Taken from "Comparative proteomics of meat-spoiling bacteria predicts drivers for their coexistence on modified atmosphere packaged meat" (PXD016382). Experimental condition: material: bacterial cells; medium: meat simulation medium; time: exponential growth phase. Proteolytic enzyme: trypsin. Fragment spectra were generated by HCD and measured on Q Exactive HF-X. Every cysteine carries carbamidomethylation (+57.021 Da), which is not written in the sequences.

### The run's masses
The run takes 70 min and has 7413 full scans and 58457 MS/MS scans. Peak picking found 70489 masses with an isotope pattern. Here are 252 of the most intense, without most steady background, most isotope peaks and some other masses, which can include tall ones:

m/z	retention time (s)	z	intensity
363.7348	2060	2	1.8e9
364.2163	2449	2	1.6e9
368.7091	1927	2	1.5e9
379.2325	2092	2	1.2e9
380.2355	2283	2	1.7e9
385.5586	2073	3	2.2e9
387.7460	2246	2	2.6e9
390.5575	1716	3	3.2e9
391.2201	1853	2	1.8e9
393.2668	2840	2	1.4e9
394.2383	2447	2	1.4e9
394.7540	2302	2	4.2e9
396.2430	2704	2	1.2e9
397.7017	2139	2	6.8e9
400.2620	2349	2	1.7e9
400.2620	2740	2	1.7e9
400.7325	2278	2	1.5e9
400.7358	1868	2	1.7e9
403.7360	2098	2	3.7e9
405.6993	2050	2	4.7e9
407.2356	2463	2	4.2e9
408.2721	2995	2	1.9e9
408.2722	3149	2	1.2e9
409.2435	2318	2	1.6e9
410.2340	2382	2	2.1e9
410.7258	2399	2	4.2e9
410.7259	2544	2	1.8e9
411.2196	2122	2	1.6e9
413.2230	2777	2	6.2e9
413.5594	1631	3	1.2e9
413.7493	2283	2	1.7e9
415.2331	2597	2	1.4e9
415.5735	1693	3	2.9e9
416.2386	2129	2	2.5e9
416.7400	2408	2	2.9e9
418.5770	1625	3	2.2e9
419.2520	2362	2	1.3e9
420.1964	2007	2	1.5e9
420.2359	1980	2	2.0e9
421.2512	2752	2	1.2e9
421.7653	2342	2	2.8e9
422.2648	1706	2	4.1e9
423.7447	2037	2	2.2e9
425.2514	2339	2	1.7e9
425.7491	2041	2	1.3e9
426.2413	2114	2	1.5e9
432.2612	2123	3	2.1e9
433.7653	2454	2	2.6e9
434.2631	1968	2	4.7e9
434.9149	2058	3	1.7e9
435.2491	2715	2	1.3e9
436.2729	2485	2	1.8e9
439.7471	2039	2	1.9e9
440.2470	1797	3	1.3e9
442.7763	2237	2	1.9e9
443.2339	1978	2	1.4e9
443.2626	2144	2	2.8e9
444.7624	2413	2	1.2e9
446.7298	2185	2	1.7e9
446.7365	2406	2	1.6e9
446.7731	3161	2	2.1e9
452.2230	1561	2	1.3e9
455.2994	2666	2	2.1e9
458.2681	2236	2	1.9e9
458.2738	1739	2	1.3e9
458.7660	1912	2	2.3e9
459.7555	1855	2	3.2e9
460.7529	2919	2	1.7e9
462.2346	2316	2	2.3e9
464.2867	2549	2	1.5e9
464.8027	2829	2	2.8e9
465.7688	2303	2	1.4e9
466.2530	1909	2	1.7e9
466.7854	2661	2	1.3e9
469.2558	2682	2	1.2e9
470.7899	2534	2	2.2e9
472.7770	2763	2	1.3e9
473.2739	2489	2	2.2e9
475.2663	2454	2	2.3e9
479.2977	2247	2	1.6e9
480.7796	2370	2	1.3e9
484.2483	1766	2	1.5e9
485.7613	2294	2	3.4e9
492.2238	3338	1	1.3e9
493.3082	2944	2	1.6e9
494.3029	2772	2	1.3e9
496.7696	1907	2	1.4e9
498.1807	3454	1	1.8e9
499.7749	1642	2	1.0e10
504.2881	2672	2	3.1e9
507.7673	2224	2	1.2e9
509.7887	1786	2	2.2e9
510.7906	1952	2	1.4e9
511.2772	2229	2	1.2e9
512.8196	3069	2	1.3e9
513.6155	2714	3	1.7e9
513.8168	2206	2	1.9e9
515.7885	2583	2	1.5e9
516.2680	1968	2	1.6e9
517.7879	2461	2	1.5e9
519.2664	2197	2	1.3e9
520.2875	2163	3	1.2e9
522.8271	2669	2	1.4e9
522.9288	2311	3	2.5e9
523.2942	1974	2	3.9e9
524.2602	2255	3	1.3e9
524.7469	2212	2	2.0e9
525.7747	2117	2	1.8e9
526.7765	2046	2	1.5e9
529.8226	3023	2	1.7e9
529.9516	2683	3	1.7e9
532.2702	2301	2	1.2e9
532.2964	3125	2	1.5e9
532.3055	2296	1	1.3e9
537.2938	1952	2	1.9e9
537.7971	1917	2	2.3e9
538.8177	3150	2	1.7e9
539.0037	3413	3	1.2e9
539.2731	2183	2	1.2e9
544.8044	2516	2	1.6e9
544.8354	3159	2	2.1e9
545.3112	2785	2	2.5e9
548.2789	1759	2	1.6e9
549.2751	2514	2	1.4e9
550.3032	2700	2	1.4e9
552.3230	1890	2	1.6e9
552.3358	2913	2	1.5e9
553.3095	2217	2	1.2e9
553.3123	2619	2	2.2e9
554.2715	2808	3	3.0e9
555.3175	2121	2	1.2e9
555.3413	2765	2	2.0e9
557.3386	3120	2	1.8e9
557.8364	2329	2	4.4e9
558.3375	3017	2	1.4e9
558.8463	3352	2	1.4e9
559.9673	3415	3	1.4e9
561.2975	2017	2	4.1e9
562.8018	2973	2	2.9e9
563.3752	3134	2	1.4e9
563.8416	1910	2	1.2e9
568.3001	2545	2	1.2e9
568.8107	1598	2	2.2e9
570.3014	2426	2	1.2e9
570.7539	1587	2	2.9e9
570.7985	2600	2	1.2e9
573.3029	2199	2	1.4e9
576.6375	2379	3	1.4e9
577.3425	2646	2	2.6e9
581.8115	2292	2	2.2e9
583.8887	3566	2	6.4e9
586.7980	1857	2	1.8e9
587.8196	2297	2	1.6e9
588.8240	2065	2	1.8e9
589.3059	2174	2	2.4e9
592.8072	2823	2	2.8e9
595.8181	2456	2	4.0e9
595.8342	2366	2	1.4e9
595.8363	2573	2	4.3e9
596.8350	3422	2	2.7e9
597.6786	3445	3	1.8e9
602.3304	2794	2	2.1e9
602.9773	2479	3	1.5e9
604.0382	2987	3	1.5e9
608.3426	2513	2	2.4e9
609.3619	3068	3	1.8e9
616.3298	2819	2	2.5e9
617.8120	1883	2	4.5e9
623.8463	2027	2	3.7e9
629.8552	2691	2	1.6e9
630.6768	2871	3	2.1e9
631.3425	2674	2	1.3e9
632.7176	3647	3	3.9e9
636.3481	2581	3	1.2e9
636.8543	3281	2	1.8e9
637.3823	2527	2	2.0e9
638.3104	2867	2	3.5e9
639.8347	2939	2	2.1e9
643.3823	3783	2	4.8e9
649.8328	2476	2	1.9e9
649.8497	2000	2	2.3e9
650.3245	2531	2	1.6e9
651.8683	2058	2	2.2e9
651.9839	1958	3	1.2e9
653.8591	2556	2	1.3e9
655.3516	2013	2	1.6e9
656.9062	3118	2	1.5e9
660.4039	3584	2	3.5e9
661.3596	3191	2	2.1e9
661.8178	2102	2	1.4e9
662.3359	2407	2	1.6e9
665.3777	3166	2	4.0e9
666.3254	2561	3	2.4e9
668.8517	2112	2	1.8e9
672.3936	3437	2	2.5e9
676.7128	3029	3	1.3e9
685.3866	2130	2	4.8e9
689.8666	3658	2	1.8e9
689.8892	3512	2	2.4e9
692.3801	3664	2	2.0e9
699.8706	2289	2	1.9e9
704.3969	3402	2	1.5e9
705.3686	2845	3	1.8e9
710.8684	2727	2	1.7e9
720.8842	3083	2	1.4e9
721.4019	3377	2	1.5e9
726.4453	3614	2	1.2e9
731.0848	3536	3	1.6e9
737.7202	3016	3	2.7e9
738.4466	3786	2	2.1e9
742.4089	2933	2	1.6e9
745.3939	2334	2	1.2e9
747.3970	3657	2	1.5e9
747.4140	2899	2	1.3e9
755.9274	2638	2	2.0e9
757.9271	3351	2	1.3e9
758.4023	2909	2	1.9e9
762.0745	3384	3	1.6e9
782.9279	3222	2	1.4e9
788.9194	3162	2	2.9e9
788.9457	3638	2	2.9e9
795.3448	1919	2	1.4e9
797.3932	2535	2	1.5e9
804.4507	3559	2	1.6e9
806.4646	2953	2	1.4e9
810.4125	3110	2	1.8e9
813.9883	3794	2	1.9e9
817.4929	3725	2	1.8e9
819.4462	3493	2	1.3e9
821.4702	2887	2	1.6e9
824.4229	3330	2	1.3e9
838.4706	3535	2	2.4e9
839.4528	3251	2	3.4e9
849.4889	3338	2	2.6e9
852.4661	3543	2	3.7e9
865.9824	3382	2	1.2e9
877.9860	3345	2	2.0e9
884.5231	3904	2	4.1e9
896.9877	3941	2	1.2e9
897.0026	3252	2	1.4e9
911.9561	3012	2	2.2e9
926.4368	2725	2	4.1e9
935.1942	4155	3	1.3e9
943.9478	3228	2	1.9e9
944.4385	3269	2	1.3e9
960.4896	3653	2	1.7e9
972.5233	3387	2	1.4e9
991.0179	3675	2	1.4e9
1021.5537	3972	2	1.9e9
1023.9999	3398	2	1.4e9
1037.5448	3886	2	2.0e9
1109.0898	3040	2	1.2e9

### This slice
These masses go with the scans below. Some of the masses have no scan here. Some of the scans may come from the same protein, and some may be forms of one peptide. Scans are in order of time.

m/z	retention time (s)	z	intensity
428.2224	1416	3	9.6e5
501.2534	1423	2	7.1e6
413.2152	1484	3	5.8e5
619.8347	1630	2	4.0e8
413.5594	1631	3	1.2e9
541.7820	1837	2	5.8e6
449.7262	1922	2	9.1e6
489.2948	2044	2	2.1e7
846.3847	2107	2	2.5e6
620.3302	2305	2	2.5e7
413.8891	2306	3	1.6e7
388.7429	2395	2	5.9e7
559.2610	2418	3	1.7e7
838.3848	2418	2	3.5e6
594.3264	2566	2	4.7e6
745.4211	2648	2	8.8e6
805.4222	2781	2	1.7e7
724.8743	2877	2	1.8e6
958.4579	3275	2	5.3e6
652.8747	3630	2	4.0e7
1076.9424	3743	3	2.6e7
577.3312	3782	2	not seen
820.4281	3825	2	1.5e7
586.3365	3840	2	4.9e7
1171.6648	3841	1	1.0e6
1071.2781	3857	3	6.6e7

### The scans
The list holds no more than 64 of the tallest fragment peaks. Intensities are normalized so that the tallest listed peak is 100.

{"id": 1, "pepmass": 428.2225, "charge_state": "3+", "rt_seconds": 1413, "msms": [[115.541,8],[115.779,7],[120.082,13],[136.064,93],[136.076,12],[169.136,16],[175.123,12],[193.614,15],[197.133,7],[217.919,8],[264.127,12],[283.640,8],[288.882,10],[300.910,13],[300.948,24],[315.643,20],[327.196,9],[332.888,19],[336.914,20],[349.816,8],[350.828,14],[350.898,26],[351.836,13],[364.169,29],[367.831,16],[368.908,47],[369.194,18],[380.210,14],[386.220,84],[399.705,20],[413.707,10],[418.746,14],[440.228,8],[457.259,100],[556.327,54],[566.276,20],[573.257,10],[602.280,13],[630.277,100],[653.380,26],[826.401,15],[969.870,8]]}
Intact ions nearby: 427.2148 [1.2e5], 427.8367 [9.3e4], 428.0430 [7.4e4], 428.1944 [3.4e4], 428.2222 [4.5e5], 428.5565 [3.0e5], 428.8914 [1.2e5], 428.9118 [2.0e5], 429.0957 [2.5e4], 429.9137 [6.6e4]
Fragment annotation: 630.28 -> b6; 457.26 -> y4; 386.22 -> y3; 556.33 -> y5; 364.17 -> b7(2+); 653.38 -> y6; 315.64 -> b6(2+); 566.28 -> b6-64; 369.19 -> y3-17; 169.14 -> int PV-28; 826.40 -> b8; 193.61 -> y3(2+); 602.28 -> a6; 175.12 -> y1; 573.26 -> b5; 413.71 -> b8(2+); 327.20 -> y6(2+); 440.23 -> y4-17; 197.13 -> int PV
Plausible peptides: {"RPGS(+27.99)M(+15.99)GPVAPNR": 0.30, "(+27.99)-RPGSM(+15.99)GPVAPNR": 0.05}
Localization is not certain.
Source protein: Large ribosomal subunit protein uL3 (rplC, A0A1D2JVA2), if the peptide is right

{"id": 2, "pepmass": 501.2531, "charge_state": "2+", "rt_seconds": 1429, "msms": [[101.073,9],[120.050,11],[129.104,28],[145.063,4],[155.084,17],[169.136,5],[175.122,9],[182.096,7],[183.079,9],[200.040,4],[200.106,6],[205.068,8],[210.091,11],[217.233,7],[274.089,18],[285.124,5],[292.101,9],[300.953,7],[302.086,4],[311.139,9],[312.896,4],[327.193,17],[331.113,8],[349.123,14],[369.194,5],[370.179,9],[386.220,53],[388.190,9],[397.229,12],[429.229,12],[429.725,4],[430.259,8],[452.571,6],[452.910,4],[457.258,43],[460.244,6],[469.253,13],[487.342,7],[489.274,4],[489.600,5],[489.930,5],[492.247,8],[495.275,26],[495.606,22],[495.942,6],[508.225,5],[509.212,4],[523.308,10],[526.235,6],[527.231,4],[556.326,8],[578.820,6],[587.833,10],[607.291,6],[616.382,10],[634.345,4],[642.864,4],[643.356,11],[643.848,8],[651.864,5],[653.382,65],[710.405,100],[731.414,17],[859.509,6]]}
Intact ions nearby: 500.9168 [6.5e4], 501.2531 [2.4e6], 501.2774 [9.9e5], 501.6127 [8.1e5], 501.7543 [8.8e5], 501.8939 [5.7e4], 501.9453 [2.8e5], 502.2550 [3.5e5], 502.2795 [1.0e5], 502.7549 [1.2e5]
Fragment annotation: 710.41 -> y7; 653.38 -> y6; 386.22 -> y3; 457.26 -> y4; 274.09 -> b3-18; 155.08 -> int GP; 327.19 -> y6(2+); 349.12 -> b4; 469.25 -> precursor-64(2+); 429.23 -> y8(2+); 175.12 -> y1; 292.10 -> b3; 556.33 -> y5; 492.25 -> precursor-18(2+); 331.11 -> b4-18; 205.07 -> int M(+15.99)G; 369.19 -> y3-17; 285.12 -> b4-64; 527.23 -> b6-18; 145.06 -> b2
Plausible peptides: {"GSM(+15.99)GPVAPNR": 0.99}
Source protein: Large ribosomal subunit protein uL3 (rplC, A0A1D2JVA2)

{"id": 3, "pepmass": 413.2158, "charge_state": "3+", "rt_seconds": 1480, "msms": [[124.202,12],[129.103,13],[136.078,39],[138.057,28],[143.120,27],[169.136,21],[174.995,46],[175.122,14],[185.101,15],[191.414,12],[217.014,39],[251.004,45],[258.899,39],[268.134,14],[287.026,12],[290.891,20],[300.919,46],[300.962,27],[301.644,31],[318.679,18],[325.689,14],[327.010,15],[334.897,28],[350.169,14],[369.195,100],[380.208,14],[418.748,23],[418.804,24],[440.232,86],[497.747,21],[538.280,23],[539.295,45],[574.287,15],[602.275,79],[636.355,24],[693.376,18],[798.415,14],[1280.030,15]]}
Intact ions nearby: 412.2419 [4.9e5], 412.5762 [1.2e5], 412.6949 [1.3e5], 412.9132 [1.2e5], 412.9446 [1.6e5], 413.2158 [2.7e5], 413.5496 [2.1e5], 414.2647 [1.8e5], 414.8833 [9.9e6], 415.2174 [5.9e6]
Fragment annotation: 369.20 -> y3; 440.23 -> y4; 602.28 -> b6; 539.30 -> y5; 301.64 -> b6(2+); 636.36 -> y6; 538.28 -> b6-64; 693.38 -> y7; 318.68 -> y6(2+); 574.29 -> a6; 185.10 -> y3(2+); 350.17 -> b7(2+); 175.12 -> y1; 798.42 -> b8; 380.21 -> b4-18
Plausible peptides: {"RPGSM(+15.99)GPVAPN(-17.03)R": 0.70}
Source protein: Large ribosomal subunit protein uL3 (rplC, A0A1D2JVA2), if the peptide is right

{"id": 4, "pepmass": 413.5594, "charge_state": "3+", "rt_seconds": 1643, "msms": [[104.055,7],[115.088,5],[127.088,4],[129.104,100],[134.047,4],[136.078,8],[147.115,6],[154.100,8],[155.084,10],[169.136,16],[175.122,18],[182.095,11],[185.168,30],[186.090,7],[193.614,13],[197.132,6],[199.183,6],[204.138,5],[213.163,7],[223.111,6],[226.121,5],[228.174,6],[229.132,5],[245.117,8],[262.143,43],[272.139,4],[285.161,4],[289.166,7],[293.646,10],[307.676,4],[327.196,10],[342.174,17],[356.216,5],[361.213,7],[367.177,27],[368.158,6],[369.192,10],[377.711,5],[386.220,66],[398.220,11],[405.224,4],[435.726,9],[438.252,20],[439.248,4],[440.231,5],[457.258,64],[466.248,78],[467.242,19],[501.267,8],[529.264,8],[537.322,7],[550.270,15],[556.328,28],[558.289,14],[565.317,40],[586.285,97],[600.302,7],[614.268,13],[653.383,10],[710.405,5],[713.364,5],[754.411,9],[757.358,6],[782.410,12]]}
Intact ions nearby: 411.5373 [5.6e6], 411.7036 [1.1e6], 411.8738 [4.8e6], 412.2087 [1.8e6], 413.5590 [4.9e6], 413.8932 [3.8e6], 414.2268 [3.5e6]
Against scan 2, the neutral mass is about 237.16 Da heavier. Shared peaks include that scan's y1, y3, y4, y5, y6, y6(2+) and y7. Shifted by that mass: that scan's b3 to 529.26 (b5 here), b4 to 586.29 (b6 here).
Fragment annotation: 586.29 -> b6; 386.22 -> y3; 457.26 -> y4; 556.33 -> y5; 467.24 -> b10-17(2+); 175.12 -> y1; 342.17 -> b7(2+); 169.14 -> int PV-28; 558.29 -> a6; 193.61 -> y3(2+); 782.41 -> b8; 398.22 -> b4; 293.65 -> b6(2+); 369.19 -> y3-17; 155.08 -> int PG; 327.20 -> y6(2+); 653.38 -> y6; 754.41 -> a8; 501.27 -> a5; 529.26 -> b5; 104.06 -> M immonium; 289.17 -> y2; 197.13 -> int PV; 710.41 -> y7; 229.13 -> y4(2+); 440.23 -> y4-17; 127.09 -> int PG-28; 439.25 -> y4-18; 272.14 -> y2-17
Plausible peptides: {"RPGSMGPVAPNR": 0.99}
Source protein: Large ribosomal subunit protein uL3 (rplC, A0A1D2JVA2)

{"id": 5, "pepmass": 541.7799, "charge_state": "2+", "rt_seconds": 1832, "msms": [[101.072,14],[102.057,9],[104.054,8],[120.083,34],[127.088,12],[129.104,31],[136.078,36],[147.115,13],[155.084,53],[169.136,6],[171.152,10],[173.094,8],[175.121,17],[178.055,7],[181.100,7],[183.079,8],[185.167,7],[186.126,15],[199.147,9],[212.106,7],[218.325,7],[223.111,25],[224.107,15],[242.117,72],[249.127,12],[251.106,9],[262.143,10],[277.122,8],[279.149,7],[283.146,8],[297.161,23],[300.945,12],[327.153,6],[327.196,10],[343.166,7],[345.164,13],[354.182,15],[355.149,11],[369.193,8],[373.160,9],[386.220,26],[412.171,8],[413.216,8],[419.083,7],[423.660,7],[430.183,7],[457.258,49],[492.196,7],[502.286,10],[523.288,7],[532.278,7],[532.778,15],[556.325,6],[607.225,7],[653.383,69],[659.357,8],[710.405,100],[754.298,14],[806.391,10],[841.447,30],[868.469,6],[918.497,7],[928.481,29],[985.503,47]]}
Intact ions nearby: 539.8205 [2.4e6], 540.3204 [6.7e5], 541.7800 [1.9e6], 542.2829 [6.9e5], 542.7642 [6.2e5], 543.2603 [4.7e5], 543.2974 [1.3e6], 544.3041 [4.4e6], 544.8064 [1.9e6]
Relative to scan 4, this peptide measures about 156.11 Da lighter. The peaks in common include that scan's y1, y3, y4, y5, y6, y6(2+) and y7. Moved by the same mass: that scan's b5 to 373.16 (b4 here), b6 to 430.18 (b5 here).
Fragment annotation: 710.41 -> y7; 242.12 -> b3; 653.38 -> y6; 155.08 -> b2; 457.26 -> y4; 985.50 -> y10; 841.45 -> y8; 928.48 -> y9; 386.22 -> y3; 175.12 -> y1; 532.78 -> precursor-18(2+); 224.11 -> b3-18; 345.16 -> a4; 127.09 -> a2; 355.15 -> b4-18; 327.20 -> y6(2+); 373.16 -> b4; 283.15 -> int APN; 412.17 -> b5-18; 104.05 -> M immonium; 369.19 -> y3-17; 430.18 -> b5; 212.11 -> int PN; 556.33 -> y5
Plausible peptides: {"PGSMGPVAPNR": 0.99}
Source protein: Large ribosomal subunit protein uL3 (rplC, A0A1D2JVA2)

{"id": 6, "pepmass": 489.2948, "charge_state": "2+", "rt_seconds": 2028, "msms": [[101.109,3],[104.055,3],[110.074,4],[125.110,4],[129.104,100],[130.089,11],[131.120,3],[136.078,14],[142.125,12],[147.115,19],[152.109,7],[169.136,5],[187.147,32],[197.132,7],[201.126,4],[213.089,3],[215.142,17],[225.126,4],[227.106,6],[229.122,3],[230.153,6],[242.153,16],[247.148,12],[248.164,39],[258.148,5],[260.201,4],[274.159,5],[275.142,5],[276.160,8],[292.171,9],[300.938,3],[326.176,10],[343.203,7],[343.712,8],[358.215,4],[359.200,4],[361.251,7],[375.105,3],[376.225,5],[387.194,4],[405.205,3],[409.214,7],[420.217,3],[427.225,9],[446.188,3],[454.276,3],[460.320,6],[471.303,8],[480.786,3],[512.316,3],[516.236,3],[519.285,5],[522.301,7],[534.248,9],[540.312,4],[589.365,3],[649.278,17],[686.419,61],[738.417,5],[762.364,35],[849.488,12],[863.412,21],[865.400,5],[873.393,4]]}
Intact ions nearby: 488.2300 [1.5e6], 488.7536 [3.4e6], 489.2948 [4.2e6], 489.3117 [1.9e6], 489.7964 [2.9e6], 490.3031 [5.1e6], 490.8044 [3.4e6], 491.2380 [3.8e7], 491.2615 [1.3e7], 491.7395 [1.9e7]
Fragment annotation: 129.10 -> y1-18; 686.42 -> y6; 147.12 -> y1; 136.08 -> Y immonium; 849.49 -> y7; 130.09 -> y1-17; 326.18 -> int PEV; 427.23 -> int PEVT; 292.17 -> b2; 343.71 -> y6(2+); 361.25 -> y3; 460.32 -> y4; 275.14 -> b2-17; 274.16 -> b2-18; 260.20 -> y2; 540.31 -> int PEVTI; 480.79 -> precursor-17(2+); 101.11 -> a1; 589.37 -> y5
Plausible peptides: {"KYPEVTIK": 0.99}
Source protein: dUTP diphosphatase (dut, A0A1D2K4F2)

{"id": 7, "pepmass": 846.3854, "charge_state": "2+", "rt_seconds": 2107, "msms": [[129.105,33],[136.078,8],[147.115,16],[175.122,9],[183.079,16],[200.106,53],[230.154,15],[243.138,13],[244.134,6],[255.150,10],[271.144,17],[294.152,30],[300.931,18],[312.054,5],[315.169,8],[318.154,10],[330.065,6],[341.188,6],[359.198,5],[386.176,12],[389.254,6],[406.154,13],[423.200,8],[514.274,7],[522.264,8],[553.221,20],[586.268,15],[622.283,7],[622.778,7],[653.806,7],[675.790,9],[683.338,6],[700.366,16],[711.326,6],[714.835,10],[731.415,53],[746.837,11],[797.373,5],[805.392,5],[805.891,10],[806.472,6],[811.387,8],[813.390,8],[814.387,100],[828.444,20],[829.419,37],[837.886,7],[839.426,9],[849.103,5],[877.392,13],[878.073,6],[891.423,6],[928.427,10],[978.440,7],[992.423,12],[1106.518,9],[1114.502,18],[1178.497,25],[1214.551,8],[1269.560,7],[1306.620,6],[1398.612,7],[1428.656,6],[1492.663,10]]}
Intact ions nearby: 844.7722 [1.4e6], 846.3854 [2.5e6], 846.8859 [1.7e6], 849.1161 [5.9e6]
Fragment annotation: 814.39 -> precursor-64(2+); 200.11 -> b2; 129.11 -> y1-18; 294.15 -> y2; 1178.50 -> y8; 1114.50 -> y8-64; 271.14 -> b3; 147.12 -> y1; 183.08 -> b2-17; 230.15 -> y2-64; 586.27 -> y4; 877.39 -> y6; 992.42 -> y7; 386.18 -> b4; 746.84 -> y11(2+); 714.84 -> y11-64(2+); 1492.66 -> y11; 1106.52 -> b9; 813.39 -> y6-64; 315.17 -> int ADK; 136.08 -> Y immonium; 522.26 -> y4-64; 423.20 -> y3; 1398.61 -> b11; 1269.56 -> b10; 514.27 -> b5; 653.81 -> y9(2+); 978.44 -> b8; 1428.66 -> y11-64; 711.33 -> y10(2+); 359.20 -> y3-64; 797.37 -> b7-18
Plausible peptides: {"AQADKWDYQYEM(+15.99)K": 0.99}
Source protein: tRNA uridine 5-carboxymethylaminomethyl modification enzyme MnmG (trmF, A0A1D2KGJ1)

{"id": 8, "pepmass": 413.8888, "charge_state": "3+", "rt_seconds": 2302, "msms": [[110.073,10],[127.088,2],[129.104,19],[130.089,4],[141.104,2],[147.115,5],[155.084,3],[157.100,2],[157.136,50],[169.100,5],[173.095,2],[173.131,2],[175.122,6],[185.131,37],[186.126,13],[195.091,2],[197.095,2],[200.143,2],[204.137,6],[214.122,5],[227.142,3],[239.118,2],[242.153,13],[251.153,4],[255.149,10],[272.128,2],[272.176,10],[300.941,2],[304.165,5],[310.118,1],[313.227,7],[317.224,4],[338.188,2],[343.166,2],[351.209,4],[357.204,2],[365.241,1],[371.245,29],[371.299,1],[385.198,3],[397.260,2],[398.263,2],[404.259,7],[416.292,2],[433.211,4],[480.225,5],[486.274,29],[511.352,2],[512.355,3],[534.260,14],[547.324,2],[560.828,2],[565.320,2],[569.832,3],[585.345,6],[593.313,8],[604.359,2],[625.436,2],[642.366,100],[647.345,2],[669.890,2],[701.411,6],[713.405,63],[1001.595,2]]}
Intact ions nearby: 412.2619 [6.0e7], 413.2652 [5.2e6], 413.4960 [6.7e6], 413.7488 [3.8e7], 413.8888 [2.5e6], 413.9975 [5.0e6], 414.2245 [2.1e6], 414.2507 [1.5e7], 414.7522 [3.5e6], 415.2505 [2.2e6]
Fragment annotation: 534.26 -> y4; 110.07 -> H immonium; 593.31 -> b6; 175.12 -> y1; 480.23 -> b5; 304.17 -> y2; 433.21 -> y3; 565.32 -> a6; 195.09 -> b2; 647.35 -> y5; 310.12 -> b3
Plausible peptides: {"GHDIGLITEER": 0.90}
Source protein: tRNA uridine 5-carboxymethylaminomethyl modification enzyme MnmG (trmF, A0A1D2KGJ1)
Looks chimeric with: VNVSIHTAKPGMVIGK/4 at m/z 413.50, with 147.12 -> y1; 204.14 -> y2; 214.12 -> b2; 317.22 -> y3; 416.29 -> y4; 604.36 -> y6; 701.41 -> y7; 1001.60 -> y10

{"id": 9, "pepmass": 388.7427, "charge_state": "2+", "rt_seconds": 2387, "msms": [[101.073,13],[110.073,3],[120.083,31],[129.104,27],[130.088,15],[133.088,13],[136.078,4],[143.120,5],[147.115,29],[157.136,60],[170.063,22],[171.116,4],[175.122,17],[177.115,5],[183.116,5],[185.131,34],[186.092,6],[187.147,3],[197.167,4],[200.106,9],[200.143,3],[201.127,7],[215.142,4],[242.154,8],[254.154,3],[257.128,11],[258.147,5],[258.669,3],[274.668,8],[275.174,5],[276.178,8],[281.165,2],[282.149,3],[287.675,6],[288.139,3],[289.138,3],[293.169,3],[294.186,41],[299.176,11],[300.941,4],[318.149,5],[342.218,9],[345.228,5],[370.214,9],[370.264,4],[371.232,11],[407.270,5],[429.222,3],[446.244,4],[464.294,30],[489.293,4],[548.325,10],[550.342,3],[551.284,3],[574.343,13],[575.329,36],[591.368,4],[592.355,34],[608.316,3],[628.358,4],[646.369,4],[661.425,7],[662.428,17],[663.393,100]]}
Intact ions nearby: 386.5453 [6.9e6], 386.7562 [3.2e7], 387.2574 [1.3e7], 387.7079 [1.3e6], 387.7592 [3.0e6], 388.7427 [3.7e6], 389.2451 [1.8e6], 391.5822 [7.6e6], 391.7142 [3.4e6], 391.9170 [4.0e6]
Fragment annotation: 663.39 -> y6; 157.14 -> a2; 294.19 -> y2; 575.33 -> y5-17; 592.36 -> y5; 185.13 -> b2; 120.08 -> F immonium; 464.29 -> y4; 147.12 -> y1; 129.10 -> y1-18; 130.09 -> y1-17; 101.07 -> Q immonium; 257.13 -> int AQG; 299.18 -> int QGI; 342.22 -> a4; 370.21 -> b4; 200.11 -> int AQ; 186.09 -> int QG; 143.12 -> int GI-28; 407.27 -> y3; 646.37 -> y6-17; 171.12 -> int GI; 446.24 -> int QGIF
Plausible peptides: {"IAQGIFK": 0.99}
Source protein: dUTP diphosphatase (dut, A0A1D2K4F2)

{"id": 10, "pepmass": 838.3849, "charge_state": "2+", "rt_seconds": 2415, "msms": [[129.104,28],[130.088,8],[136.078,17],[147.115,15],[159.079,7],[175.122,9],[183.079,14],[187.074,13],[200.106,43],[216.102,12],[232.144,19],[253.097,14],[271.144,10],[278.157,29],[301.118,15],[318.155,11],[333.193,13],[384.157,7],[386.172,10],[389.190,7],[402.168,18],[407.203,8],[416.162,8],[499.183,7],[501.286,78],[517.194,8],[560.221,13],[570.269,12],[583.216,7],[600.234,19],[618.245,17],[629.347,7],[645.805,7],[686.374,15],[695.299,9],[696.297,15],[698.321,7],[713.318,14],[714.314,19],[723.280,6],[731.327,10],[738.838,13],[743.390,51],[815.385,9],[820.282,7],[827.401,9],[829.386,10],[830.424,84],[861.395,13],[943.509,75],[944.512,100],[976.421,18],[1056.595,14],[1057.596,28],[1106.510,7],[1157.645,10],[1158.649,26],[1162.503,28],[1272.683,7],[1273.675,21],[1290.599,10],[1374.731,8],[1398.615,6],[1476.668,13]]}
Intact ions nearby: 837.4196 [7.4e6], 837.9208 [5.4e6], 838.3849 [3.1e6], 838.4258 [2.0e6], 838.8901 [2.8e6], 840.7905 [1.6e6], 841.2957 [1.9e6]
Relative to scan 7, this peptide measures about 16.00 Da lighter. Shared peaks include scan 7's b2, b3, b4, b9, b11 and y1. Moved by the same mass: scan 7's y2 to 278.16, y3 to 407.20, y4 to 570.27, y6 to 861.40, y7 to 976.42.
Fragment annotation: 200.11 -> b2; 278.16 -> y2; 1162.50 -> y8; 129.10 -> y1-18; 976.42 -> y7; 136.08 -> Y immonium; 147.12 -> y1; 183.08 -> b2-17; 1476.67 -> y11; 861.40 -> y6; 738.84 -> y11(2+); 570.27 -> y4; 386.17 -> b4; 829.39 -> precursor-18(2+); 271.14 -> b3; 1290.60 -> y9; 815.39 -> b7; 130.09 -> y1-17; 407.20 -> y3; 645.81 -> y9(2+); 389.19 -> y3-18; 1106.51 -> b9; 698.32 -> y5; 1398.62 -> b11
Plausible peptides: {"AQADKWDYQYEMK": 0.99}
Source protein: tRNA uridine 5-carboxymethylaminomethyl modification enzyme MnmG (trmF, A0A1D2KGJ1)

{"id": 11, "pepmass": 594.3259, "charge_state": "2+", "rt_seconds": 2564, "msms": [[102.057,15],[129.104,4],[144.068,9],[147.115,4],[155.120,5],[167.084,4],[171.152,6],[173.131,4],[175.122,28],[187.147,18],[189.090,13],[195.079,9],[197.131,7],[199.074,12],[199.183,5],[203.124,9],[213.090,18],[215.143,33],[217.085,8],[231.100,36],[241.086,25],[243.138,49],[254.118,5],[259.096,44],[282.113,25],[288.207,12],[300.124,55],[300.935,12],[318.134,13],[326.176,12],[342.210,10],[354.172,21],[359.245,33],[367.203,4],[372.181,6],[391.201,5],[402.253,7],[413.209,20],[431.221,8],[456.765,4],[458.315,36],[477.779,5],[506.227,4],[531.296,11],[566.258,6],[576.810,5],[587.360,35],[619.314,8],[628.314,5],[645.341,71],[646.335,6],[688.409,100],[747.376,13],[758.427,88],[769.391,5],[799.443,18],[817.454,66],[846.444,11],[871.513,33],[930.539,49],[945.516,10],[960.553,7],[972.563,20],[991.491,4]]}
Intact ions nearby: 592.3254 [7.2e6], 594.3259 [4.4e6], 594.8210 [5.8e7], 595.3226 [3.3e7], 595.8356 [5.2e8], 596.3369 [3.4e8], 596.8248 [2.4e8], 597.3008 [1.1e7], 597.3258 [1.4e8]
Fragment annotation: 243.14 -> b2; 215.14 -> a2; 175.12 -> y1; 102.06 -> E immonium; 747.38 -> y6; 846.44 -> y7; 945.52 -> y8; 342.21 -> b3; 619.31 -> y5; 391.20 -> y3; 506.23 -> y4
Plausible peptides: {"LEVVQIDSER": 0.90}
Source protein: Large ribosomal subunit protein uL3 (rplC, A0A1D2JVA2)

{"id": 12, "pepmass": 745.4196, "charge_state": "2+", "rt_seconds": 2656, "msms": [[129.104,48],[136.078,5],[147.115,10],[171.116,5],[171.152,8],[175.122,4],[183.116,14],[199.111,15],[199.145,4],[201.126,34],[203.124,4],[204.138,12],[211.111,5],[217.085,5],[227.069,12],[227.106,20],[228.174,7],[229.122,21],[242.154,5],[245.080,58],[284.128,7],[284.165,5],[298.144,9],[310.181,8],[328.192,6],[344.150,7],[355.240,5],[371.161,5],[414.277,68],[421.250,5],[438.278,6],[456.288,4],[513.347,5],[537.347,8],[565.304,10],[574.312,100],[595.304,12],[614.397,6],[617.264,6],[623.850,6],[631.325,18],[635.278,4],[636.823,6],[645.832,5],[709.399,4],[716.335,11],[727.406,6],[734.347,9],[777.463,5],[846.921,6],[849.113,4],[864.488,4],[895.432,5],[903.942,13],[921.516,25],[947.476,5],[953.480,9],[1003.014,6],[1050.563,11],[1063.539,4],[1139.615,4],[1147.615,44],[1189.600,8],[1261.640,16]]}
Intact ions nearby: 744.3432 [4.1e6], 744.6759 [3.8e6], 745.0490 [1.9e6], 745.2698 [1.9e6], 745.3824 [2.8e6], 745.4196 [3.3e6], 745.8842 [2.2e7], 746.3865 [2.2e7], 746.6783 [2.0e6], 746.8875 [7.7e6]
Fragment annotation: nothing assigned
Plausible peptides: unassigned

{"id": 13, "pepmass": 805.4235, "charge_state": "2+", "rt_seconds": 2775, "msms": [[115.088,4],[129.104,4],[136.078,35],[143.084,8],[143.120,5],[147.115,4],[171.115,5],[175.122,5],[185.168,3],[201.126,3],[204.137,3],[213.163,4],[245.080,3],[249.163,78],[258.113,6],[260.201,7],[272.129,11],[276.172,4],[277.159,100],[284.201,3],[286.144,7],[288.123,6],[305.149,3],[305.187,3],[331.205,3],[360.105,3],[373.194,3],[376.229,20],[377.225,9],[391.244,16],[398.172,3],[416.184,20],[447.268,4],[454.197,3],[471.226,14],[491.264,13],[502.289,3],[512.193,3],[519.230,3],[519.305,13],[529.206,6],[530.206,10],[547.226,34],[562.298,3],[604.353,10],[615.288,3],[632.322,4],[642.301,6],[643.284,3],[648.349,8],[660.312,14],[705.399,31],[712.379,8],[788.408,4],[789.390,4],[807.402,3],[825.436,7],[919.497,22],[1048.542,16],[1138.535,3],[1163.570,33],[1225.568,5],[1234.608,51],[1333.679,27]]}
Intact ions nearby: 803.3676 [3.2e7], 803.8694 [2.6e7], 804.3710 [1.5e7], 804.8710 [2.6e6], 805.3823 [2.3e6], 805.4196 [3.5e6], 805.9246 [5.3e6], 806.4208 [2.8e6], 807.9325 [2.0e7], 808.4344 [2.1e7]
Fragment annotation: 277.16 -> b2; 249.16 -> a2; 1234.61 -> y11; 136.08 -> Y immonium; 1163.57 -> y10; 705.40 -> y6; 1333.68 -> y12; 919.50 -> y8; 376.23 -> b3; 1048.54 -> y9; 491.26 -> y4; 604.35 -> y5; 286.14 -> int VAD; 171.12 -> int VA; 175.12 -> y1; 143.12 -> int VA-28; 276.17 -> y2; 213.16 -> int LV; 447.27 -> b4; 185.17 -> int LV-28; 245.08 -> int DE; 284.20 -> int LVA; 201.13 -> int VT; 562.30 -> b5
Plausible peptides: {"YLVADEDVTLNTTR": 0.99}
Source protein: dUTP diphosphatase (dut, A0A1D2K4F2)

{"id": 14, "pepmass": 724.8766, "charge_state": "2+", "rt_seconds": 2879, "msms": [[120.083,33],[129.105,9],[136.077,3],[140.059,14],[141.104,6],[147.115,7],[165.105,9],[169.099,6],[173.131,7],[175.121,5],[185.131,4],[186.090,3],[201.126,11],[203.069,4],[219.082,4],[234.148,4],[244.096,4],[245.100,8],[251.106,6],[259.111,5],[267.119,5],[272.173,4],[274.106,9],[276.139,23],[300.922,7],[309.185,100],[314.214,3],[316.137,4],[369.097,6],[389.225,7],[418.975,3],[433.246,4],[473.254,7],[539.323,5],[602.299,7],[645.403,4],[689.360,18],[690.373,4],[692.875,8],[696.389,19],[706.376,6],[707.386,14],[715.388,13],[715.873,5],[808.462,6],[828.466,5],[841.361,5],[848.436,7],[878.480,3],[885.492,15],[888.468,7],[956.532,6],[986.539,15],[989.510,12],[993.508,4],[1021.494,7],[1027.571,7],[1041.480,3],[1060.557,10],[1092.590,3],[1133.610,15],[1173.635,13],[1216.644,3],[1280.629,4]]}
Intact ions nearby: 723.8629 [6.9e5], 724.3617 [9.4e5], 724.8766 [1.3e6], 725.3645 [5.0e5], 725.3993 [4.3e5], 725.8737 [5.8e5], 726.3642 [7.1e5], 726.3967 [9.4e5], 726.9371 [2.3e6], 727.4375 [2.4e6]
Fragment annotation: 120.08 -> F immonium; 689.36 -> y13(2+); 986.54 -> y10; 885.49 -> y9; 1133.61 -> y11; 715.39 -> y7; 692.88 -> precursor-64(2+); 473.25 -> y5; 602.30 -> y6; 141.10 -> a2; 169.10 -> b2; 175.12 -> y1; 715.87 -> precursor-18(2+); 828.47 -> y8; 316.14 -> b3; 272.17 -> y2; 1216.64 -> y12-64
Plausible peptides: {"APM(+15.99)FTGIIEGSGPR": 0.99}
Source protein: tRNA uridine 5-carboxymethylaminomethyl modification enzyme MnmG (trmF, A0A1D2KGJ1)
Looks chimeric with: SDAM(+15.99)AFYLVNTAK/2 at m/z 723.86, with 147.12 -> y1; 203.07 -> b2; 274.11 -> b3; 433.25 -> y4; 645.40 -> y6; 808.46 -> y7

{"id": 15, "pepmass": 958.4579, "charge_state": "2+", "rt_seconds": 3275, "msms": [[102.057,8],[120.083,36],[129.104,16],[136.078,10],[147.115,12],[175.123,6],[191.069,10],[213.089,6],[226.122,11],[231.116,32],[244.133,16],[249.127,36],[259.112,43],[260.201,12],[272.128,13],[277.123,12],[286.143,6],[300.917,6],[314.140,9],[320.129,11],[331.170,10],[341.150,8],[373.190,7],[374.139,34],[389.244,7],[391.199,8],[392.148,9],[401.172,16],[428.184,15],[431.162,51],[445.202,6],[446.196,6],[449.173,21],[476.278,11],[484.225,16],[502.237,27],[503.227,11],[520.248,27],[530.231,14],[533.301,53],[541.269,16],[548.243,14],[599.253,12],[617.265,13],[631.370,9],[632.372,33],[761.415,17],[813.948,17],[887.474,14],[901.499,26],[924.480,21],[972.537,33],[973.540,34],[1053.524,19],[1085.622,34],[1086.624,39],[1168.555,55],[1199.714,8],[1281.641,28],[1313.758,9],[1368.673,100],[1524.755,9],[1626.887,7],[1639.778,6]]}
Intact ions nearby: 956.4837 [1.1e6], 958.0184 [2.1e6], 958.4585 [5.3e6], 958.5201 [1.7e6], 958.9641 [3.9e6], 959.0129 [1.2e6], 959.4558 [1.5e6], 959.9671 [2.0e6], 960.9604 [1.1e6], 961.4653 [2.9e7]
Fragment annotation: 1368.67 -> y12; 1168.56 -> y10; 533.30 -> y5; 431.16 -> b4-18; 259.11 -> b2-18; 249.13 -> a2; 120.08 -> F immonium; 374.14 -> b3-18; 632.37 -> y6; 1281.64 -> y11; 520.25 -> a5; 924.48 -> y8; 449.17 -> b4; 1053.52 -> y9; 761.42 -> y7; 244.13 -> int GVS; 129.10 -> y1-18; 530.23 -> b5-18; 548.24 -> b5; 272.13 -> int DGV; 617.27 -> b6-18; 277.12 -> b2; 147.12 -> y1; 260.20 -> y2; 320.13 -> int FDG; 476.28 -> y4; 226.12 -> int GVS-18; 136.08 -> Y immonium; 392.15 -> b3; 1524.76 -> y14; 102.06 -> a1; 389.24 -> y3; 445.20 -> int SLDE; 286.14 -> int EVG
Plausible peptides: {"EFDGVSLDEYEVGSEIK": 0.99}
Source protein: Large ribosomal subunit protein uL3 (rplC, A0A1D2JVA2)
Looks chimeric with: AAFPDTNIIAGNVATAAAAR/2 at m/z 958.02, with 175.12 -> y1; 502.24 -> b5; 901.50 -> y10; 972.54 -> y11; 1085.62 -> y12

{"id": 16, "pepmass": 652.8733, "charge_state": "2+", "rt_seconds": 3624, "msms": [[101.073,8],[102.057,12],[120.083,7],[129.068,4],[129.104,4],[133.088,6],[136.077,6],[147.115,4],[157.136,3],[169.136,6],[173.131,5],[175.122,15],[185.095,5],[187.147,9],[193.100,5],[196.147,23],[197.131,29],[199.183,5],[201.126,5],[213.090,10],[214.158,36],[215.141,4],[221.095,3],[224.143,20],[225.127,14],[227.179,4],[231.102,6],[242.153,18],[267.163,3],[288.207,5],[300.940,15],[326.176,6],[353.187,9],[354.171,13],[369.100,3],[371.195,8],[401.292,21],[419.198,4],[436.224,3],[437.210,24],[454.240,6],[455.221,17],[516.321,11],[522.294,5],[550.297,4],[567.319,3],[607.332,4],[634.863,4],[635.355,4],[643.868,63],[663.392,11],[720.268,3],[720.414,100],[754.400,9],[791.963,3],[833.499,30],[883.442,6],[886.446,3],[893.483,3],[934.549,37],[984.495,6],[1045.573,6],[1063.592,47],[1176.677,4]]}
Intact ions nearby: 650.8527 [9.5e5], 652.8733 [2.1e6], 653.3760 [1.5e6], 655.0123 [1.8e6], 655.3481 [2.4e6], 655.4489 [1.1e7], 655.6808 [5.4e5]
Fragment annotation: 720.41 -> y6; 643.87 -> precursor-18(2+); 1063.59 -> y9; 934.55 -> y8; 214.16 -> a2; 833.50 -> y7; 197.13 -> int TL-18; 401.29 -> y3; 224.14 -> b2-18; 242.15 -> b2; 455.22 -> b4-17; 175.12 -> y1; 225.13 -> b2-17; 354.17 -> b3-17; 102.06 -> E immonium; 663.39 -> y5; 516.32 -> y4; 213.09 -> int ET-18; 353.19 -> b3-18; 187.15 -> int TL-28; 371.20 -> b3; 101.07 -> a1; 120.08 -> F immonium; 231.10 -> int ET; 1045.57 -> y9-18; 454.24 -> b4-18; 199.18 -> int LL-28; 288.21 -> y2; 1176.68 -> y10; 227.18 -> int LL; 215.14 -> int TL; 886.45 -> b8-18; 567.32 -> b5-18
Plausible peptides: {"QLETLGFDLLR": 0.99}
Source protein: tRNA uridine 5-carboxymethylaminomethyl modification enzyme MnmG (trmF, A0A1D2KGJ1)

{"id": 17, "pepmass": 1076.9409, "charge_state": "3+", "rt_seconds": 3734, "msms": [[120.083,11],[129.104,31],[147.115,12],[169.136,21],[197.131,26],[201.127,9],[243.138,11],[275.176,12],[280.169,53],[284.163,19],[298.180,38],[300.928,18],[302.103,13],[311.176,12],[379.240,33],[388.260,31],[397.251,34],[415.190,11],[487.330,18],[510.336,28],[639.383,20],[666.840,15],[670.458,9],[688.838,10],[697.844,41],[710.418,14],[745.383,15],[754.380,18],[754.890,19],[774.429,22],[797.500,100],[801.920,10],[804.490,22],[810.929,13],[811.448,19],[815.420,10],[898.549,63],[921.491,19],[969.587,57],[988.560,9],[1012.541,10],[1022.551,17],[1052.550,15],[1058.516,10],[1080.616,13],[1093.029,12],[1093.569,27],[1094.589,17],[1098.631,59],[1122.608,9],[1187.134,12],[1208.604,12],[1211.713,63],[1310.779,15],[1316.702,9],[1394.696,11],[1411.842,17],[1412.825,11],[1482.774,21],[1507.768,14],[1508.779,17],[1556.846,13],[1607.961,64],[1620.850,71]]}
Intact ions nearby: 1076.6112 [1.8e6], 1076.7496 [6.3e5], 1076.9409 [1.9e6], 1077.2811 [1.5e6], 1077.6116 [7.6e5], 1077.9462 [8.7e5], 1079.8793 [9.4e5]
Fragment annotation: 797.50 -> y7; 1620.85 -> b15; 1607.96 -> y15; 898.55 -> y8; 1211.71 -> y11; 1098.63 -> y10; 969.59 -> y9; 280.17 -> int PVT-18; 697.84 -> b13(2+); 298.18 -> int PVT; 397.25 -> int PVTV; 388.26 -> y3; 129.10 -> y1-18; 510.34 -> int PVTVI; 197.13 -> int PV; 804.49 -> y15(2+); 774.43 -> b7; 169.14 -> int PV-28; 639.38 -> int PVTVIE; 921.49 -> b8; 754.38 -> b14(2+); 487.33 -> y4; 1411.84 -> y13; 1508.78 -> b14+i; 1022.55 -> b9; 1310.78 -> y12; 745.38 -> b14-18(2+); 1507.77 -> b14; 810.93 -> b15(2+); 302.10 -> int N(+0.98)GE; 1080.62 -> y10-18; 1556.85 -> b15-64; 147.12 -> y1; 1208.60 -> b11; 275.18 -> y2; 311.18 -> int PNV; 415.19 -> int N(+0.98)GEL; 120.08 -> F immonium; 243.14 -> int EL; 688.84 -> b13-18(2+); 801.92 -> b15-18(2+); 201.13 -> int VT
Plausible peptides: {"KVGM(+15.99)TQIFTAN(+0.98)GELIPVTVIEATPNVVLQK via the M+1 peak": 0.90}
Source protein: Large ribosomal subunit protein uL3 (rplC, A0A1D2JVA2)

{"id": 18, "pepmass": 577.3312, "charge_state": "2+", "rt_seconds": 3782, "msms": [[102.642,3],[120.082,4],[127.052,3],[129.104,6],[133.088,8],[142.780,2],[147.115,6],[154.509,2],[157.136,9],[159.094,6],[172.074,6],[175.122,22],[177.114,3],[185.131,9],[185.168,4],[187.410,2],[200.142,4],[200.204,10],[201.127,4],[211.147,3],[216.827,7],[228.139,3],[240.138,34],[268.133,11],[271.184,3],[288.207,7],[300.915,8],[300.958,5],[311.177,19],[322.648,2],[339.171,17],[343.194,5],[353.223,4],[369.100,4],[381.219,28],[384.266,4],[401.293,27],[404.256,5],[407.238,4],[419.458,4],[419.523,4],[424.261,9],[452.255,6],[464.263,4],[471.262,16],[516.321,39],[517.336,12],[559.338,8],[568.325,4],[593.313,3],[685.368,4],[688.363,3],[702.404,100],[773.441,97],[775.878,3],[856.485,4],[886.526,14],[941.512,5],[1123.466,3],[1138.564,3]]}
Fragment annotation: 702.40 -> y5; 773.44 -> y6; 516.32 -> y4; 240.14 -> a3; 381.22 -> b4; 401.29 -> y3; 175.12 -> y1; 886.53 -> y7; 268.13 -> b3; 424.26 -> a5; 157.14 -> int LA-28; 185.13 -> int LA; 288.21 -> y2; 159.09 -> W immonium; 452.26 -> b5; 343.19 -> y5-17(2+); 384.27 -> y3-17; 353.22 -> a4; 568.33 -> precursor-18(2+); 127.05 -> a2; 271.18 -> y2-17
Plausible peptides: {"D(-18.01)GILAWDLLR": 0.85}
Source protein: tRNA uridine 5-carboxymethylaminomethyl modification enzyme MnmG (trmF, A0A1D2KGJ1)

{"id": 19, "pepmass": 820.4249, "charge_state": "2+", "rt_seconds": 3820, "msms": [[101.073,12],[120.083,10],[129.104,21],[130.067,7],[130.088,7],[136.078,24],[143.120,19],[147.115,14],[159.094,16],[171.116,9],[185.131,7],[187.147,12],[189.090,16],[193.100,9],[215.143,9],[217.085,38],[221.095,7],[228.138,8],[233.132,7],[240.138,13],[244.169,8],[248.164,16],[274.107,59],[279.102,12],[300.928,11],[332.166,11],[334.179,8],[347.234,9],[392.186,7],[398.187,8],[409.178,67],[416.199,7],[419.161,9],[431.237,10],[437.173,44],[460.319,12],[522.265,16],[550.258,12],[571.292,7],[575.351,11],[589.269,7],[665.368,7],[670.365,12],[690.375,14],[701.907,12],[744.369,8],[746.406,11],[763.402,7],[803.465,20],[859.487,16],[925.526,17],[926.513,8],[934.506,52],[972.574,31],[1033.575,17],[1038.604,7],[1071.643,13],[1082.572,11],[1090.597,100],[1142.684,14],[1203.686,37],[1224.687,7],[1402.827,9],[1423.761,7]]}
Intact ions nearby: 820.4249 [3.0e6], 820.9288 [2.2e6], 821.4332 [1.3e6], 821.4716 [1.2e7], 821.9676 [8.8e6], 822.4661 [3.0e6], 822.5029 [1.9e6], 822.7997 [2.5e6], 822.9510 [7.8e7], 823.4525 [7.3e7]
Fragment annotation: 1090.60 -> y10; 409.18 -> a4; 274.11 -> b3; 934.51 -> y8; 437.17 -> b4; 217.09 -> b2; 1203.69 -> y11; 136.08 -> Y immonium; 129.10 -> y1-18; 803.47 -> y7; 143.12 -> int IG-28; 1033.58 -> y9; 189.09 -> a2; 522.27 -> a5; 248.16 -> y2; 147.12 -> y1; 690.38 -> y6; 460.32 -> y4; 550.26 -> b5; 575.35 -> y5; 419.16 -> b4-18; 171.12 -> int IG; 193.10 -> int GY-28; 347.23 -> y3; 334.18 -> int GYI; 1423.76 -> y13; 221.10 -> int GY; 589.27 -> b6-18; 130.09 -> y1-17
Plausible peptides: {"SEGYIGVMIDDLVTK": 0.90}
Source protein: tRNA uridine 5-carboxymethylaminomethyl modification enzyme MnmG (trmF, A0A1D2KGJ1)

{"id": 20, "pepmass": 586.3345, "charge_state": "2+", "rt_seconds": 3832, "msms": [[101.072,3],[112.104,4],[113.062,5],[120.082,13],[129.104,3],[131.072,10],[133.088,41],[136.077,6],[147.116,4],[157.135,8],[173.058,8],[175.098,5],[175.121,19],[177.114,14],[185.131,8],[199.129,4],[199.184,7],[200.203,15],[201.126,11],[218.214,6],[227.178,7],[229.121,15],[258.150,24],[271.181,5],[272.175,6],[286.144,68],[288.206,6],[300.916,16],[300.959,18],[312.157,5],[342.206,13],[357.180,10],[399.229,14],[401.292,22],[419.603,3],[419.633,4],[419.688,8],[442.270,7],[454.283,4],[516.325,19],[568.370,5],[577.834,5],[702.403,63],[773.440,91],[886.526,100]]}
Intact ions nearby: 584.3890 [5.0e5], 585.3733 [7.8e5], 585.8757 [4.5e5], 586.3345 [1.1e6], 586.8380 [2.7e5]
Against scan 18, this peptide measures about 18.01 Da heavier. The peaks in common include scan 18's y1, y2, y3, y4, y5, y6 and y7. Shifted by that mass: scan 18's b3 to 286.14, b4 to 399.23.
Fragment annotation: 886.53 -> y7; 773.44 -> y6; 286.14 -> b3; 702.40 -> y5; 258.15 -> a3; 401.29 -> y3; 516.33 -> y4; 175.12 -> y1; 229.12 -> int DL; 399.23 -> b4; 342.21 -> int DLL; 201.13 -> int DL-28; 185.13 -> int LA; 173.06 -> b2; 157.14 -> int LA-28; 199.18 -> int IL-28; 227.18 -> int IL; 288.21 -> y2; 271.18 -> y2-17
Plausible peptides: {"DGILAWDLLR": 0.99}
Source protein: tRNA uridine 5-carboxymethylaminomethyl modification enzyme MnmG (trmF, A0A1D2KGJ1)

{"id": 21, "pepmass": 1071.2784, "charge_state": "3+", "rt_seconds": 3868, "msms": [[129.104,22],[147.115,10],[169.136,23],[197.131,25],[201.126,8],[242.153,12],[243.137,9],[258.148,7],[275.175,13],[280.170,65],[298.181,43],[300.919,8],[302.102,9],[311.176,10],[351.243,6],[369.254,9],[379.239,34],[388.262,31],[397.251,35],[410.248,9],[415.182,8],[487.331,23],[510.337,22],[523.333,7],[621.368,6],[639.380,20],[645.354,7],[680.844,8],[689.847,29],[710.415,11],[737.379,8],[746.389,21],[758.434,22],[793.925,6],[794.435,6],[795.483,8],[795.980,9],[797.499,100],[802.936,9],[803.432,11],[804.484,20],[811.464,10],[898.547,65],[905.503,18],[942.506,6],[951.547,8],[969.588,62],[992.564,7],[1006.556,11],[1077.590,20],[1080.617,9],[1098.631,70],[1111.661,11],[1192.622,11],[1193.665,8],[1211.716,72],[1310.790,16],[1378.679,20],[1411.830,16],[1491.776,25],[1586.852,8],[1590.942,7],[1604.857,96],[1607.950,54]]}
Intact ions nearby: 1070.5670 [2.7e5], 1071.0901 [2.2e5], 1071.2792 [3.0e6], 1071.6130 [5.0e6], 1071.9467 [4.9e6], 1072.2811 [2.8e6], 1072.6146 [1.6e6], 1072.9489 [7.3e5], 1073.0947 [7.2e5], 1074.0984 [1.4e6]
Fragment annotation: 797.50 -> y7; 1604.86 -> b15; 1211.72 -> y11; 1098.63 -> y10; 898.55 -> y8; 280.17 -> int PVT-18; 969.59 -> y9; 1607.95 -> y15; 298.18 -> int PVT; 397.25 -> int PVTV; 388.26 -> y3; 689.85 -> b13(2+); 1491.78 -> b14; 197.13 -> int PV; 487.33 -> y4; 169.14 -> int PV-28; 758.43 -> b7; 129.10 -> y1-18; 510.34 -> int PVTVI; 746.39 -> b14(2+); 1077.59 -> b10; 804.48 -> y15(2+); 639.38 -> int PVTVIE; 1378.68 -> b13; 905.50 -> b8; 1411.83 -> y13; 1310.79 -> y12; 275.18 -> y2; 242.15 -> int QI; 803.43 -> b15(2+)+i; 1192.62 -> b11; 1006.56 -> b9; 147.12 -> y1; 311.18 -> int PNV; 243.14 -> int EL; 795.98 -> y15-18(2+)+i; 802.94 -> b15(2+); 302.10 -> int N(+0.98)GE; 1080.62 -> y10-18; 410.25 -> int PNVV; 201.13 -> int VT; 737.38 -> b14-18(2+); 1586.85 -> b15-18; 795.48 -> y15-18(2+); 680.84 -> b13-18(2+); 645.35 -> b6; 1590.94 -> y15-17; 523.33 -> int PNVVL; 258.15 -> y2-17; 942.51 -> b18-18(2+); 793.93 -> b15-18(2+)
Plausible peptides: {"KVGMTQIFTAN(+0.98)GELIPVTVIEATPNVVLQK": 0.98}
Source protein: Large ribosomal subunit protein uL3 (rplC, A0A1D2JVA2)

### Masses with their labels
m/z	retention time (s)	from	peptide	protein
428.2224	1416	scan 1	RPGS(+27.99)M(+15.99)GPVAPNR (only a guess)	rplC, if the peptide is right
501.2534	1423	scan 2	GSM(+15.99)GPVAPNR	rplC
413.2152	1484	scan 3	RPGSM(+15.99)GPVAPN(-17.03)R (uncertain)	rplC, if the peptide is right
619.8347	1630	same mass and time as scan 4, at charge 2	RPGSMGPVAPNR	rplC
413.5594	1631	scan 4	RPGSMGPVAPNR	rplC
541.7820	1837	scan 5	PGSMGPVAPNR	rplC
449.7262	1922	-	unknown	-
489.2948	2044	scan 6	KYPEVTIK	dut
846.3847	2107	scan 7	AQADKWDYQYEM(+15.99)K	trmF
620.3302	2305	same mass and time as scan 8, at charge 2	GHDIGLITEER	trmF
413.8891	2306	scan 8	GHDIGLITEER	trmF
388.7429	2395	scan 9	IAQGIFK	dut
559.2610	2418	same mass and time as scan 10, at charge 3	AQADKWDYQYEMK	trmF
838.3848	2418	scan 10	AQADKWDYQYEMK	trmF
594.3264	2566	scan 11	LEVVQIDSER	rplC
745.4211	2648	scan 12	unknown	-
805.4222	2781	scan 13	YLVADEDVTLNTTR	dut
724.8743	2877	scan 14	APM(+15.99)FTGIIEGSGPR	trmF
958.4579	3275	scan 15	EFDGVSLDEYEVGSEIK	rplC
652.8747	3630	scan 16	QLETLGFDLLR	trmF
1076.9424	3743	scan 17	KVGM(+15.99)TQIFTAN(+0.98)GELIPVTVIEATPNVVLQK via the M+1 peak	rplC
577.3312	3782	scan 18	D(-18.01)GILAWDLLR	trmF
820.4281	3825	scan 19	SEGYIGVMIDDLVTK	trmF
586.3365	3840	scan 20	DGILAWDLLR	trmF
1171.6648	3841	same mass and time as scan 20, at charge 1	DGILAWDLLR	trmF
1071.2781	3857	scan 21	KVGMTQIFTAN(+0.98)GELIPVTVIEATPNVVLQK	rplC

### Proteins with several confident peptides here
- Scans 2, 4, 5, 11, 15, 17 and 21: 6 peptides of Large ribosomal subunit protein uL3 (rplC, A0A1D2JVA2). These scans cover residues 9-38, 82-98, 142-153 and 174-183 of its 208 residues. Scans 1 and 3 may belong here too.
- Scans 6, 9 and 13: 3 peptides of dUTP diphosphatase (dut, A0A1D2K4F2). These scans cover residues 15-22, 123-129 and 131-144 of its 154 residues.
- Scans 7, 8, 10, 14, 16, 18, 19 and 20: 6 peptides of tRNA uridine 5-carboxymethylaminomethyl modification enzyme MnmG (trmF, A0A1D2KGJ1). These scans cover residues 99-111, 188-198, 263-276, 407-421, 453-463 and 506-515 of its 631 residues.